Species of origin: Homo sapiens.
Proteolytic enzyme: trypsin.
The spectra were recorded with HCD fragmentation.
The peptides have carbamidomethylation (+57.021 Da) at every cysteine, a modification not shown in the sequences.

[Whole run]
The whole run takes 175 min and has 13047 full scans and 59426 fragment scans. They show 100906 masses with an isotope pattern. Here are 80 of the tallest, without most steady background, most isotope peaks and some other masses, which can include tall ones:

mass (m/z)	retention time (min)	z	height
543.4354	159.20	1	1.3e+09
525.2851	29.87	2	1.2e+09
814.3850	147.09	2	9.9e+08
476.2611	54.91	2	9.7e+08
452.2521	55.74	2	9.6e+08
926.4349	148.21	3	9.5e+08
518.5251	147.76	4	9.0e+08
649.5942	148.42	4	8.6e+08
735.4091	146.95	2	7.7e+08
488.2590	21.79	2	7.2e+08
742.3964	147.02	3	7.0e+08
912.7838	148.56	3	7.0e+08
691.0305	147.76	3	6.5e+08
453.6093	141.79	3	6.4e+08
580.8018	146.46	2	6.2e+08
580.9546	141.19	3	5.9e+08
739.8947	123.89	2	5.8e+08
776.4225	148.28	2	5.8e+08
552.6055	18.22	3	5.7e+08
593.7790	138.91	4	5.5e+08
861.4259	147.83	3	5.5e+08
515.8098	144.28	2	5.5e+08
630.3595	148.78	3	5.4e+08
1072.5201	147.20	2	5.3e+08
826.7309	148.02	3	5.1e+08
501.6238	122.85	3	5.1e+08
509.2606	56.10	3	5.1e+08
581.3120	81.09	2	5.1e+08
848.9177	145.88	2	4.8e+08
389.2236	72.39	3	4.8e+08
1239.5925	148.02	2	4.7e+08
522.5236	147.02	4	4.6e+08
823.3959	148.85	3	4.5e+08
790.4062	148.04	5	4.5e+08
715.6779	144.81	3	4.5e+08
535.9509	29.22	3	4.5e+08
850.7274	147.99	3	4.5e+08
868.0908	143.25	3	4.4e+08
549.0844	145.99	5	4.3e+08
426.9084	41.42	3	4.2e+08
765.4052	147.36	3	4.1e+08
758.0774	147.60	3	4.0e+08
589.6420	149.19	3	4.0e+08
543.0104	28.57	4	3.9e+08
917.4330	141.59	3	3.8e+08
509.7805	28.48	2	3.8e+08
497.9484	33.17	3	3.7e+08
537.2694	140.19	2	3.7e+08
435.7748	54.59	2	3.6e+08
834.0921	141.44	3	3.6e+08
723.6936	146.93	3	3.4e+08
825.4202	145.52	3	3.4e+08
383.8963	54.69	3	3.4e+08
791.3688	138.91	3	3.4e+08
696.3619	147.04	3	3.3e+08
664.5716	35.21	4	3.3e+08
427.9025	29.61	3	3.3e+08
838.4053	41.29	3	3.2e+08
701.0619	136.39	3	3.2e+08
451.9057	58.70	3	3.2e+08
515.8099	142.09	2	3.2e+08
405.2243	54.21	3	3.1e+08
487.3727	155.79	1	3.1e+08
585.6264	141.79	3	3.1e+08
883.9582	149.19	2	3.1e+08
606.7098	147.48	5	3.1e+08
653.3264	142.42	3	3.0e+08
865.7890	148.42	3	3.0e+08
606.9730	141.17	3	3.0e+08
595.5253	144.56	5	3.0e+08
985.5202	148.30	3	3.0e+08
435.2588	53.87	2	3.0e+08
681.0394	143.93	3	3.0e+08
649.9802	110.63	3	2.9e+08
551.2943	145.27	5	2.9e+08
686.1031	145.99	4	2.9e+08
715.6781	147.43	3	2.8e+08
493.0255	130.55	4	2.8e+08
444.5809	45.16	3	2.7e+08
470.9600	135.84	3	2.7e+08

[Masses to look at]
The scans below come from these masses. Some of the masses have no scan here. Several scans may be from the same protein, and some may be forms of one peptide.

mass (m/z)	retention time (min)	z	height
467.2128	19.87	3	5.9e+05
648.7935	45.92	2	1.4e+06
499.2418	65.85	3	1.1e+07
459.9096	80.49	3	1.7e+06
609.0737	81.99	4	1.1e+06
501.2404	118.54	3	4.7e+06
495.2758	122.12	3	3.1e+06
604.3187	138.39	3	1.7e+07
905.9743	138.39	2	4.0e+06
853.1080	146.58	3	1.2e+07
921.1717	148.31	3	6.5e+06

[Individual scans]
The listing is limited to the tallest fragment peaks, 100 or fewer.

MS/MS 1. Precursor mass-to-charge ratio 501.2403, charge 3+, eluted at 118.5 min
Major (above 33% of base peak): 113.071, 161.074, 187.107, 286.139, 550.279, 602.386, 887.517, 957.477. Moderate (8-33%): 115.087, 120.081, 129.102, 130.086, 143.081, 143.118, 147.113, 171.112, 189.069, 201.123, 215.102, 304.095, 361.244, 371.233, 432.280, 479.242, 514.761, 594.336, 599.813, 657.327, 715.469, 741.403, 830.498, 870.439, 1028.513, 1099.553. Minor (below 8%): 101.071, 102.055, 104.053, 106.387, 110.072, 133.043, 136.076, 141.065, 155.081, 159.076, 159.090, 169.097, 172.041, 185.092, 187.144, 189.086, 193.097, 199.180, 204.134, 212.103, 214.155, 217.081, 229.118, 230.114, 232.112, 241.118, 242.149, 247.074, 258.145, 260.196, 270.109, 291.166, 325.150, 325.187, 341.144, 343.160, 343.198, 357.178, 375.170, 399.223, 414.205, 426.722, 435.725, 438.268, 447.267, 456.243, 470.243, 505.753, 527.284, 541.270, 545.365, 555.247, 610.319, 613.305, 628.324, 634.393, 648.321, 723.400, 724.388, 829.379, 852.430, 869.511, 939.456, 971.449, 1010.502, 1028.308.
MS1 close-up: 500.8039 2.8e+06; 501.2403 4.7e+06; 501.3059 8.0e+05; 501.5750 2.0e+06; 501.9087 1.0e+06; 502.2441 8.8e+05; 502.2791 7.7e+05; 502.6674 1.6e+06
Proposed sequence: GMDVAASEFFRSGK (almost certain)
Peak identities:
m/z 102.055: Imm-E
m/z 104.053: Imm-M
m/z 115.087: int(AA-28)
m/z 120.081: Imm-F
m/z 129.102: y1-18
m/z 130.086: y1-17
m/z 141.065: int(AS-18)
m/z 143.081: int(AA)
m/z 143.118: int(VA-28)
m/z 147.113: y1
m/z 159.076: int(AS)
m/z 161.074: a2
m/z 171.112: int(VA)
m/z 187.107: y2-17
m/z 189.069: b2
m/z 189.086: int(SE-28)
m/z 204.134: y2
m/z 212.103: int(AAS-18)
m/z 215.102: int(DV)
m/z 217.081: int(SE)
m/z 230.114: int(AAS)
m/z 242.149: int(VAA)
m/z 247.074: int(MD)
m/z 286.139: int(DVA)
m/z 291.166: y3
m/z 304.095: b3
m/z 357.178: int(DVAA)
m/z 426.722: y7-18^2
m/z 435.725: y7^2
m/z 447.267: y4
m/z 479.242: y8^2
m/z 505.753: y9-18^2
m/z 514.761: y9^2
m/z 541.270: y10-18^2
m/z 550.279: y10^2
m/z 594.336: y5
m/z 599.813: y11^2
m/z 648.321: y12-18^2
m/z 657.327: y12^2
m/z 741.403: y6
m/z 852.430: y7-18
m/z 870.439: y7
m/z 957.477: y8
m/z 1010.502: y9-18
m/z 1028.513: y9
m/z 1099.553: y10

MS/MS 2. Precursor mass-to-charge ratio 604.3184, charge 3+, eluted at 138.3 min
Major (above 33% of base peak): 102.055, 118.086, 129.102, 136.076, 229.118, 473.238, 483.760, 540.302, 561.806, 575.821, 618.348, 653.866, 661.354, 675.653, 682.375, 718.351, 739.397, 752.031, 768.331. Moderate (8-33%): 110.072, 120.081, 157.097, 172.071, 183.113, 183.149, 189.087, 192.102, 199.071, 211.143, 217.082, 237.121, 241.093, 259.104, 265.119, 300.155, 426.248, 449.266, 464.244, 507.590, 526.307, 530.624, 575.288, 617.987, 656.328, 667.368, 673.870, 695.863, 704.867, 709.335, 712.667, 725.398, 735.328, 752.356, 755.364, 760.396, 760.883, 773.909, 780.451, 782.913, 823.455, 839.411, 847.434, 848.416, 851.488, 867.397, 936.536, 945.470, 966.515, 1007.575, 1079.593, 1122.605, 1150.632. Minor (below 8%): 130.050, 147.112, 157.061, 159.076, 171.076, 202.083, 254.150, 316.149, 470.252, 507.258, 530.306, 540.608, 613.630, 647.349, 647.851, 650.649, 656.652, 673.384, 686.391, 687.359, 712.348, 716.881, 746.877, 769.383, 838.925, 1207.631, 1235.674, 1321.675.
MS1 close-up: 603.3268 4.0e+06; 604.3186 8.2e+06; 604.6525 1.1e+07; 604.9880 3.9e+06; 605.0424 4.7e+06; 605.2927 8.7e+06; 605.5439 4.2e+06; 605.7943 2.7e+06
Proposed sequence: GVPLYRHIADLAGNSEV (almost certain)
Peak identities:
m/z 102.055: Imm-E
m/z 110.072: Imm-H
m/z 118.086: y1
m/z 129.102: a2
m/z 136.076: Imm-Y
m/z 157.097: b2
m/z 229.118: y2-18
m/z 241.093: int(GNS-18)
m/z 254.150: b3
m/z 259.104: int(GNS)
m/z 300.155: int(IAD)
m/z 316.149: y3-18
m/z 530.306: int(PLYR)
m/z 561.806: b10^2
m/z 618.348: b11^2
m/z 653.866: b12^2
m/z 667.368: int(PLYRH)
m/z 673.870: b13-17^2
m/z 682.375: b13^2
m/z 686.391: b6
m/z 739.397: b14^2
m/z 773.909: b15-18^2
m/z 780.451: int(PLYRHI)
m/z 782.913: b15^2
m/z 823.455: b7
m/z 838.925: b16-17^2
m/z 847.434: b16^2
m/z 936.536: b8
m/z 1007.575: b9
m/z 1122.605: b10
m/z 1235.674: b11

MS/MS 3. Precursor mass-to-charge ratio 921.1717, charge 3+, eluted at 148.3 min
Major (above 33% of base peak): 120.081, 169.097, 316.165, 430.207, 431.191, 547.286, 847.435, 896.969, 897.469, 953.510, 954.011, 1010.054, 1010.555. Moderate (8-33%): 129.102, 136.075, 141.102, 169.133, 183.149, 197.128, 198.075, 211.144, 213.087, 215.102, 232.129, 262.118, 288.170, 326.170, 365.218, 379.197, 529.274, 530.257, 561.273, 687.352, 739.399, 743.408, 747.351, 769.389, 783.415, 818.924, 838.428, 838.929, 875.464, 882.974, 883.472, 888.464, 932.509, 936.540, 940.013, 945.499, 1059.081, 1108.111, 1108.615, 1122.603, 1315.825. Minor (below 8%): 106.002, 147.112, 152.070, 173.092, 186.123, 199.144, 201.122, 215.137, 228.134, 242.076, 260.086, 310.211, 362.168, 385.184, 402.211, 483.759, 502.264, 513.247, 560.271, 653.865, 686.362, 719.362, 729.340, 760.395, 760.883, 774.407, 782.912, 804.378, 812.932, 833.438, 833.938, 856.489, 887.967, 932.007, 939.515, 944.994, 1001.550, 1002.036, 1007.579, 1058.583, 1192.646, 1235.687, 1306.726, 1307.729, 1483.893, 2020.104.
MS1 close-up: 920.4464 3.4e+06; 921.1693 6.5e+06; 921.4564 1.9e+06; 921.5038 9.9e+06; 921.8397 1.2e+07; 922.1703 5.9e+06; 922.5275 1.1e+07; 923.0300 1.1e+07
Against scan 2, this peptide measures about 950.56 Da heavier. The peaks in common include that scan's b8, b9, b10, b11, b12^2, b14^2, b15^2 and b16^2.
Proposed sequence: GVPLYRHIADLAGNSEVILPVPAFNV (almost certain)
Peak identities:
m/z 120.081: Imm-F
m/z 129.102: a2
m/z 136.075: Imm-Y
m/z 215.102: y2-17
m/z 232.129: y2
m/z 310.211: int(VPL)
m/z 316.165: int(PAF)
m/z 362.168: y3-17
m/z 365.218: int(PVPA)
m/z 379.197: y3
m/z 430.207: int(PAFN)
m/z 530.257: y5-17
m/z 547.286: y5
m/z 653.865: b12^2
m/z 739.399: b14^2
m/z 743.408: y7
m/z 774.407: b15-17^2
m/z 782.912: b15^2
m/z 783.415: b15^2+i
m/z 838.428: b16-18^2
m/z 838.929: b16-17^2
m/z 847.435: b16^2
m/z 856.489: y8
m/z 887.967: b17-18^2
m/z 888.464: b17-17^2
m/z 896.969: b17^2
m/z 897.469: b17^2+i
m/z 936.540: b8
m/z 944.994: b18-17^2
m/z 945.499: b18-17^2+i
m/z 953.510: b18^2
m/z 954.011: b18^2+i
m/z 1007.579: b9
m/z 1010.054: b19^2
m/z 1010.555: b19^2+i
m/z 1058.583: b20^2
m/z 1059.081: b20^2+i
m/z 1108.111: b21^2
m/z 1108.615: b21^2+i
m/z 1122.603: b10
m/z 1235.687: b11
m/z 1306.726: b12
m/z 1307.729: b12+i

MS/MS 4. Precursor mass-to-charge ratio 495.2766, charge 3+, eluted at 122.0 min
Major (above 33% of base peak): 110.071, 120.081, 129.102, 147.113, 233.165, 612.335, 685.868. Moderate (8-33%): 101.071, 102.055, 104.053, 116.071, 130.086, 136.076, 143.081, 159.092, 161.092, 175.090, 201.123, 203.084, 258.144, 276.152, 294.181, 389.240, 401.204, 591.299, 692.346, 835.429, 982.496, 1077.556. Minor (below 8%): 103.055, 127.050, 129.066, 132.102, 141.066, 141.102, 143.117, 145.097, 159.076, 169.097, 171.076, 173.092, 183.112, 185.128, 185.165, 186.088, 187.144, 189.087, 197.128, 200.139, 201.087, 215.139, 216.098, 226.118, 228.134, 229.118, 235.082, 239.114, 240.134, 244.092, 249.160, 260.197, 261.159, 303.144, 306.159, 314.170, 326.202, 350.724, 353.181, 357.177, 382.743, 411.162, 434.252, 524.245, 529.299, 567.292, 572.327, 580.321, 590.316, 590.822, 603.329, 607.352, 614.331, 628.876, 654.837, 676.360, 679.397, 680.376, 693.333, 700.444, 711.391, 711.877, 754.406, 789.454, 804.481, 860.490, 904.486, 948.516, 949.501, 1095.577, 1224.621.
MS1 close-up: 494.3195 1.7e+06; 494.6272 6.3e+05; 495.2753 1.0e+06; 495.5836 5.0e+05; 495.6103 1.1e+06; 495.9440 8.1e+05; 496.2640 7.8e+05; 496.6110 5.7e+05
Proposed sequence: LFYRVLTSDIEK (almost certain)
Peak identities:
m/z 102.055: Imm-E
m/z 120.081: Imm-F
m/z 129.102: y1-18
m/z 130.086: y1-17
m/z 136.076: Imm-Y
m/z 147.113: y1
m/z 161.092: int(TS-28)
m/z 171.076: int(TS-18)
m/z 187.144: int(LT-28)
m/z 189.087: int(TS)
m/z 197.128: int(LT-18)
m/z 201.123: int(DI-28)
m/z 215.139: int(LT)
m/z 229.118: int(DI)
m/z 233.165: a2
m/z 258.144: y2-18
m/z 261.159: b2
m/z 276.152: y2
m/z 389.240: y3
m/z 580.321: b4
m/z 591.299: y5
m/z 603.329: y10-18^2
m/z 612.335: y10^2
m/z 679.397: b5
m/z 685.868: y11^2
m/z 692.346: y6
m/z 904.486: y8
m/z 1095.577: b9

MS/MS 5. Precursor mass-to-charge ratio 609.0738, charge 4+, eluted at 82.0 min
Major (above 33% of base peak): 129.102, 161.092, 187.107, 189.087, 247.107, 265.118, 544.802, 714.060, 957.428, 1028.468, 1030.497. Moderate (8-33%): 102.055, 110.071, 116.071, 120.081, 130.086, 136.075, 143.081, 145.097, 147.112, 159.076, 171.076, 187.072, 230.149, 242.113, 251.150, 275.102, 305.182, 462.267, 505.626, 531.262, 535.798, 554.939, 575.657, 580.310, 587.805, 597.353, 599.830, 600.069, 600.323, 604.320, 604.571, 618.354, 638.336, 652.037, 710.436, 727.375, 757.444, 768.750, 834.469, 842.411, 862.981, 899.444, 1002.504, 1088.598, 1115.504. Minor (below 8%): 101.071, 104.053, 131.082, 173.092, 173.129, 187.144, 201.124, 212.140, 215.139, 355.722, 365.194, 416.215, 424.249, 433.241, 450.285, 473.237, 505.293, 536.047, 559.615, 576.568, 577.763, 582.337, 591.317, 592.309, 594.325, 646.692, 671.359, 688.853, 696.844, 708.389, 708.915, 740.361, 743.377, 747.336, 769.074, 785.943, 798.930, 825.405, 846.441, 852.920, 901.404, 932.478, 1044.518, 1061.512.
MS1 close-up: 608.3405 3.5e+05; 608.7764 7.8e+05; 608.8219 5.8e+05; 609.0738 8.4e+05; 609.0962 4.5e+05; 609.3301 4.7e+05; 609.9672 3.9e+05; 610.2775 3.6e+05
Proposed sequence: EYGETKGPGPTVKPSGHLFFRK isolated at M+1 (almost certain)
Peak identities:
m/z 102.055: a1
m/z 110.071: Imm-H
m/z 120.081: Imm-F
m/z 129.102: y1-18
m/z 130.086: y1-17
m/z 136.075: Imm-Y
m/z 147.112: y1
m/z 242.113: int(PSG)
m/z 265.118: a2
m/z 275.102: b2-18
m/z 355.722: y5^2
m/z 416.215: int(GETK)
m/z 424.249: y6^2
m/z 450.285: y3
m/z 505.293: y13^3
m/z 505.626: y13^3+i
m/z 535.798: y9-18^2
m/z 544.802: y9^2
m/z 575.657: y16^3
m/z 597.353: y4
m/z 604.320: precursor-18^4
m/z 604.571: precursor-17^4
m/z 618.354: y17^3
m/z 652.037: y18^3
m/z 708.915: y12^2
m/z 710.436: y5
m/z 714.060: y20^3
m/z 747.336: b7-18
m/z 785.943: y14^2
m/z 834.469: y15^2
m/z 852.920: b17-18^2
m/z 862.981: y16^2
m/z 901.404: b9-18
m/z 1088.598: y9

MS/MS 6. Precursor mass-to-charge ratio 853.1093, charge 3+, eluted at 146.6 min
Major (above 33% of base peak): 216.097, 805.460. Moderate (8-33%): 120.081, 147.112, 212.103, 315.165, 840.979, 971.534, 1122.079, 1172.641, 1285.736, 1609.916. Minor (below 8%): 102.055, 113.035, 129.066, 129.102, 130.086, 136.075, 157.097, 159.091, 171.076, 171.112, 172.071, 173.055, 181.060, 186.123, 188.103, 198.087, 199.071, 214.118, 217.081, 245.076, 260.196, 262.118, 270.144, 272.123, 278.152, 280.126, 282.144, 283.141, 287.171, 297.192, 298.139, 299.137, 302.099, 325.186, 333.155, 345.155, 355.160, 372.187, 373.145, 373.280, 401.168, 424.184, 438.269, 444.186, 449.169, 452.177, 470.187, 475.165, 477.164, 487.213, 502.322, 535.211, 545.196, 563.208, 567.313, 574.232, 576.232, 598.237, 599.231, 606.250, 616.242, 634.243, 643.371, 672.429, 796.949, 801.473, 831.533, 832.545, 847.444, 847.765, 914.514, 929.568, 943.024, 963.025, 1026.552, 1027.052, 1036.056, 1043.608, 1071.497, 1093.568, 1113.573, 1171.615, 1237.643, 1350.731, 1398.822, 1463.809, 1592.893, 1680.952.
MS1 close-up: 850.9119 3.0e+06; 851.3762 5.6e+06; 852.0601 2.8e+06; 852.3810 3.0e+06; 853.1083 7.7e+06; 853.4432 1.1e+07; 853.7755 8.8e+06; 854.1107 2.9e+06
Proposed sequence: TNVGDEGGFAPNILENKEGLELLK (almost certain)
Peak identities:
m/z 102.055: Imm-E
m/z 120.081: Imm-F
m/z 129.102: y1-18
m/z 130.086: y1-17
m/z 147.112: y1
m/z 157.097: int(VG)
m/z 171.112: int(GL)
m/z 173.055: int(GD)
m/z 186.123: int(NV-28)
m/z 188.103: a2
m/z 198.087: b2-18
m/z 199.071: b2-17
m/z 212.103: int(PN)
m/z 214.118: int(NV)
m/z 216.097: b2
m/z 217.081: int(DE-28)
m/z 245.076: int(DE)
m/z 260.196: y2
m/z 262.118: int(GGF)
m/z 272.123: int(VGD)
m/z 283.141: int(APN)
m/z 287.171: a3
m/z 298.139: b3-17
m/z 302.099: int(GDE)
m/z 315.165: b3
m/z 325.186: int(PNI)
m/z 333.155: int(GGFA)
m/z 355.160: b4-17
m/z 372.187: b4
m/z 373.280: y3
m/z 401.168: int(VGDE)
m/z 438.269: int(PNIL)
m/z 470.187: b5-17
m/z 487.213: b5
m/z 502.322: y4
m/z 567.313: int(PNILE)
m/z 599.231: b6-17
m/z 643.371: y11^2
m/z 672.429: y6
m/z 796.949: y14-17^2
m/z 801.473: y7
m/z 805.460: y14^2
m/z 840.979: y15^2
m/z 914.514: y16^2
m/z 929.568: y8
m/z 943.024: y17^2
m/z 963.025: y18-17^2
m/z 971.534: y18^2
m/z 1027.052: y19-18^2
m/z 1036.056: y19^2
m/z 1043.608: y9
m/z 1093.568: y20^2
m/z 1113.573: y21-17^2
m/z 1122.079: y21^2
m/z 1171.615: y22^2
m/z 1172.641: y10
m/z 1285.736: y11
m/z 1398.822: y12
m/z 1592.893: y14-17
m/z 1609.916: y14
m/z 1680.952: y15

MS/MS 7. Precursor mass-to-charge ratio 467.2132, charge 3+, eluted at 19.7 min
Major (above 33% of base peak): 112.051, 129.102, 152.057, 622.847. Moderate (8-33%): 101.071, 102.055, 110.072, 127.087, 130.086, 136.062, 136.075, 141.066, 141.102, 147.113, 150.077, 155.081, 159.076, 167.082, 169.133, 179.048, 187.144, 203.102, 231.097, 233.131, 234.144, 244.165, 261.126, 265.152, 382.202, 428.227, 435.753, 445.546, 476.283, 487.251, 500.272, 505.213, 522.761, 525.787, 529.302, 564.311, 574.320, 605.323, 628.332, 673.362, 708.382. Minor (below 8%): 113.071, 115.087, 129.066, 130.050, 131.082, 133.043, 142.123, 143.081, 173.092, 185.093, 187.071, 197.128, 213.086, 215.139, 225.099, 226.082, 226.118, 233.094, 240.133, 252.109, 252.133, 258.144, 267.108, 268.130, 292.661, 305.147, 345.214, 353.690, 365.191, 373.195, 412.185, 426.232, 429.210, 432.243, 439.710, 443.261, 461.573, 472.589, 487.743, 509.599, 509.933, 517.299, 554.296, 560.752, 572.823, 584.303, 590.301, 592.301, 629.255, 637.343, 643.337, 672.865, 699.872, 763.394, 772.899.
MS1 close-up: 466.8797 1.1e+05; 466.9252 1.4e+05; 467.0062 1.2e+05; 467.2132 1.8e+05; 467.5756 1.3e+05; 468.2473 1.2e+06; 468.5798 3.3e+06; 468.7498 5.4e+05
Proposed sequence: M[Oxidation]IEMDGTENKSK isolated at M+1 (more likely than not); alternatively MIEM[Oxidation]DGTENKSK isolated at M+1 (less likely)
Same sequence; the site is what is uncertain.
Peak identities, taking the likeliest candidate:
m/z 102.055: Imm-E
m/z 129.102: y1-18
m/z 130.086: y1-17
m/z 147.113: y1
m/z 197.128: b2-64
m/z 233.131: a2
m/z 234.144: y2
m/z 261.126: b2
m/z 345.214: y3-17
m/z 353.690: y6^2
m/z 373.195: y7-18^2
m/z 382.202: y7^2
m/z 439.710: y8^2
m/z 445.546: precursor-64^3
m/z 476.283: y4
m/z 560.752: y10-18^2
m/z 605.323: y5
m/z 629.255: b6-64
m/z 763.394: y7

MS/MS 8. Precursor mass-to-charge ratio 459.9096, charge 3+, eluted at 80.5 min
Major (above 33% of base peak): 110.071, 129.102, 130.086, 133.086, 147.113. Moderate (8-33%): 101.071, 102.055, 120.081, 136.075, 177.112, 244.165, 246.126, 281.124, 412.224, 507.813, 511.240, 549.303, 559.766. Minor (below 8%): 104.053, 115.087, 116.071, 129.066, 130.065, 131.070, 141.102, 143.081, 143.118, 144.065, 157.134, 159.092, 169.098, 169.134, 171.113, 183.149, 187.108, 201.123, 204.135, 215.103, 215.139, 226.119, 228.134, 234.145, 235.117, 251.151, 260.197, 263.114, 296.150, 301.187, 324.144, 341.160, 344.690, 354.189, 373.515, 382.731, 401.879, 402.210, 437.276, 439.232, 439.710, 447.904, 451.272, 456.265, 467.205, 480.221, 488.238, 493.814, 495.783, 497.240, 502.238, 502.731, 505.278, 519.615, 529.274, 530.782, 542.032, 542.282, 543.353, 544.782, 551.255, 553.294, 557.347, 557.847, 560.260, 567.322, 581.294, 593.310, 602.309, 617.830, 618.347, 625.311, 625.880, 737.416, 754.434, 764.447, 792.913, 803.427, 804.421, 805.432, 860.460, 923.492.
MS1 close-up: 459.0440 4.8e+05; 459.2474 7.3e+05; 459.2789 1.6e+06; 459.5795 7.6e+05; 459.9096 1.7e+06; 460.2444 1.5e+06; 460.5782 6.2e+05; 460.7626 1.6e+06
Proposed sequence: [Acetyl]-THWFHRNPLK (almost certain)
Peak identities:
m/z 110.071: Imm-H
m/z 116.071: a1
m/z 120.081: Imm-F
m/z 129.102: y1-18
m/z 130.086: y1-17
m/z 144.065: b1
m/z 147.113: y1
m/z 159.092: Imm-W
m/z 260.197: y2
m/z 263.114: b2-18
m/z 281.124: b2
m/z 382.731: y6^2
m/z 412.224: y9^3
m/z 456.265: y7^2
m/z 467.205: b3
m/z 502.238: b7-18^2
m/z 502.731: b7-17^2
m/z 511.240: b7^2
m/z 549.303: y8^2
m/z 551.255: b8-17^2
m/z 559.766: b8^2
m/z 617.830: y9^2
m/z 764.447: y6

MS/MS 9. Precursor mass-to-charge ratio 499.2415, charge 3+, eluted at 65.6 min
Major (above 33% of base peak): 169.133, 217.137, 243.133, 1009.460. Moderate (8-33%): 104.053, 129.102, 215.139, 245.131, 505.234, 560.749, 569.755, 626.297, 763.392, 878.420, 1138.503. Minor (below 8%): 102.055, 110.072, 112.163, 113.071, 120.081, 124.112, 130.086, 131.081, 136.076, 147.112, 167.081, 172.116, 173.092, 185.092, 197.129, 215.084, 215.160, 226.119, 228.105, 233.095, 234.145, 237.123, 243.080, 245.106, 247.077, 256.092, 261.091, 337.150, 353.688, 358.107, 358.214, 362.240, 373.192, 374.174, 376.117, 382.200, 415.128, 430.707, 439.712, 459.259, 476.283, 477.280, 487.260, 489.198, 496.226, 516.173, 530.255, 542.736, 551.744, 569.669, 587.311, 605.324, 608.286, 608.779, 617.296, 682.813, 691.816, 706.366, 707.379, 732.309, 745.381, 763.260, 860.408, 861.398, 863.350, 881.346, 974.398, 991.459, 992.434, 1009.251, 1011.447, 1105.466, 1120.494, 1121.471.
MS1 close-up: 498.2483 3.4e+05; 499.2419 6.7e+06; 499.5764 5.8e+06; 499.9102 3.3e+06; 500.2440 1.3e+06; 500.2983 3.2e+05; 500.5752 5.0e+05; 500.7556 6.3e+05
Proposed sequence: LMIEMDGTENKSK (almost certain)
Peak identities:
m/z 102.055: Imm-E
m/z 104.053: Imm-M
m/z 129.102: y1-18
m/z 130.086: y1-17
m/z 147.112: y1
m/z 215.139: int(IE-28)
m/z 217.137: a2
m/z 233.095: int(EM-28)
m/z 234.145: y2
m/z 243.080: int(EM-18)
m/z 243.133: int(IE)
m/z 245.131: b2
m/z 261.091: int(EM)
m/z 353.688: y6^2
m/z 358.107: int(EMD-18)
m/z 358.214: b3
m/z 362.240: y3
m/z 373.192: y7-18^2
m/z 374.174: int(MIE)
m/z 376.117: int(EMD)
m/z 382.200: y7^2
m/z 430.707: y8-18^2
m/z 439.712: y8^2
m/z 459.259: y4-17
m/z 476.283: y4
m/z 487.260: b4
m/z 489.198: int(IEMD)
m/z 496.226: y9-18^2
m/z 505.234: y9^2
m/z 560.749: y10-18^2
m/z 569.755: y10^2
m/z 587.311: y5-18
m/z 605.324: y5
m/z 617.296: y11-18^2
m/z 626.297: y11^2
m/z 682.813: y12-18^2
m/z 691.816: y12^2
m/z 706.366: y6
m/z 745.381: y7-18
m/z 763.392: y7
m/z 860.408: y8-18
m/z 861.398: y8-17
m/z 878.420: y8
m/z 992.434: y9-17
m/z 1009.460: y9
m/z 1120.494: y10-18
m/z 1121.471: y10-17
m/z 1138.503: y10

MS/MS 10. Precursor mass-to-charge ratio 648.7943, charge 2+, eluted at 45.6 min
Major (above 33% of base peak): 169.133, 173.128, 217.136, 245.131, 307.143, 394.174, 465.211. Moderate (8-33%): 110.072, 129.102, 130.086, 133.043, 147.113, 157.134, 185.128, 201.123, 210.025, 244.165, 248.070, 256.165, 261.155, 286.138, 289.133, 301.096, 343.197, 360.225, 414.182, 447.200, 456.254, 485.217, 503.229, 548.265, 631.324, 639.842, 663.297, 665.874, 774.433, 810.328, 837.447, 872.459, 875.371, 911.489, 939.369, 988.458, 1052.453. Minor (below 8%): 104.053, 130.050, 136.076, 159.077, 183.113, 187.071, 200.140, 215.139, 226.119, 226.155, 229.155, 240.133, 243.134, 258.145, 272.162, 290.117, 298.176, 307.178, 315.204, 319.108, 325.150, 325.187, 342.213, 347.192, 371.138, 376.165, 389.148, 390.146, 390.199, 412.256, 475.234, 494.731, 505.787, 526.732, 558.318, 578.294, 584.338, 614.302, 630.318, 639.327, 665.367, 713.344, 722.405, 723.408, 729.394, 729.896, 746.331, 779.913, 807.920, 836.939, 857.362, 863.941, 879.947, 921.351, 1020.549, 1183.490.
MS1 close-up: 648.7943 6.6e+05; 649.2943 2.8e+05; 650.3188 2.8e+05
Relative to scan 9, this peptide measures about 199.13 Da lighter. Recurring here: scan 9's b2 and y1. Shifted by that mass, divided by the ion's charge: that scan's y9 to 810.328 (y7 here), y10 to 939.369 (y8 here), y11^2 to 526.732 (y9^2 here).
Proposed sequence: LMIEM[Oxidation]DGTENK (almost certain)
Peak identities:
m/z 104.053: Imm-M
m/z 129.102: y1-18
m/z 130.086: y1-17
m/z 147.113: y1
m/z 217.136: a2
m/z 245.131: b2
m/z 261.155: y2
m/z 390.199: y3
m/z 494.731: y9-64^2
m/z 526.732: y9^2
m/z 548.265: y5
m/z 663.297: y6
m/z 746.331: y7-64
m/z 810.328: y7
m/z 875.371: y8-64
m/z 939.369: y8
m/z 988.458: y9-64
m/z 1052.453: y9
m/z 1183.490: y10

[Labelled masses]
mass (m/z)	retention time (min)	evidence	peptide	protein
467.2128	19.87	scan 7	M[Oxidation]IEMDGTENKSK isolated at M+1 (site uncertain)	ENO1
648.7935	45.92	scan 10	LMIEM[Oxidation]DGTENK	ENO1
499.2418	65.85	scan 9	LMIEMDGTENKSK	ENO1
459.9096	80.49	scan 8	[Acetyl]-THWFHRNPLK	BROX
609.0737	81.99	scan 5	EYGETKGPGPTVKPSGHLFFRK isolated at M+1	BROX
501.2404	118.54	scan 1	GMDVAASEFFRSGK	ENO1
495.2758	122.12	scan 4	LFYRVLTSDIEK	ME1
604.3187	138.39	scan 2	GVPLYRHIADLAGNSEV	ENO1
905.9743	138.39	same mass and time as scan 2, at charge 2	GVPLYRHIADLAGNSEV	ENO1
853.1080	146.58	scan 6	TNVGDEGGFAPNILENKEGLELLK	ENO1
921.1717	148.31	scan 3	GVPLYRHIADLAGNSEVILPVPAFNV	ENO1

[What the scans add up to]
- Scans 1, 2, 3, 6, 7, 9 and 10: 7 peptides of Alpha-enolase (ENO1, P06733). These scans cover residues 93-105, 127-152, 205-228 and 243-256 of its 434 residues.
- Scans 5 and 8: 2 peptides of BRO1 domain-containing protein BROX (BROX, Q5VW32). These scans cover residues 2-11 and 290-311 of its 411 residues.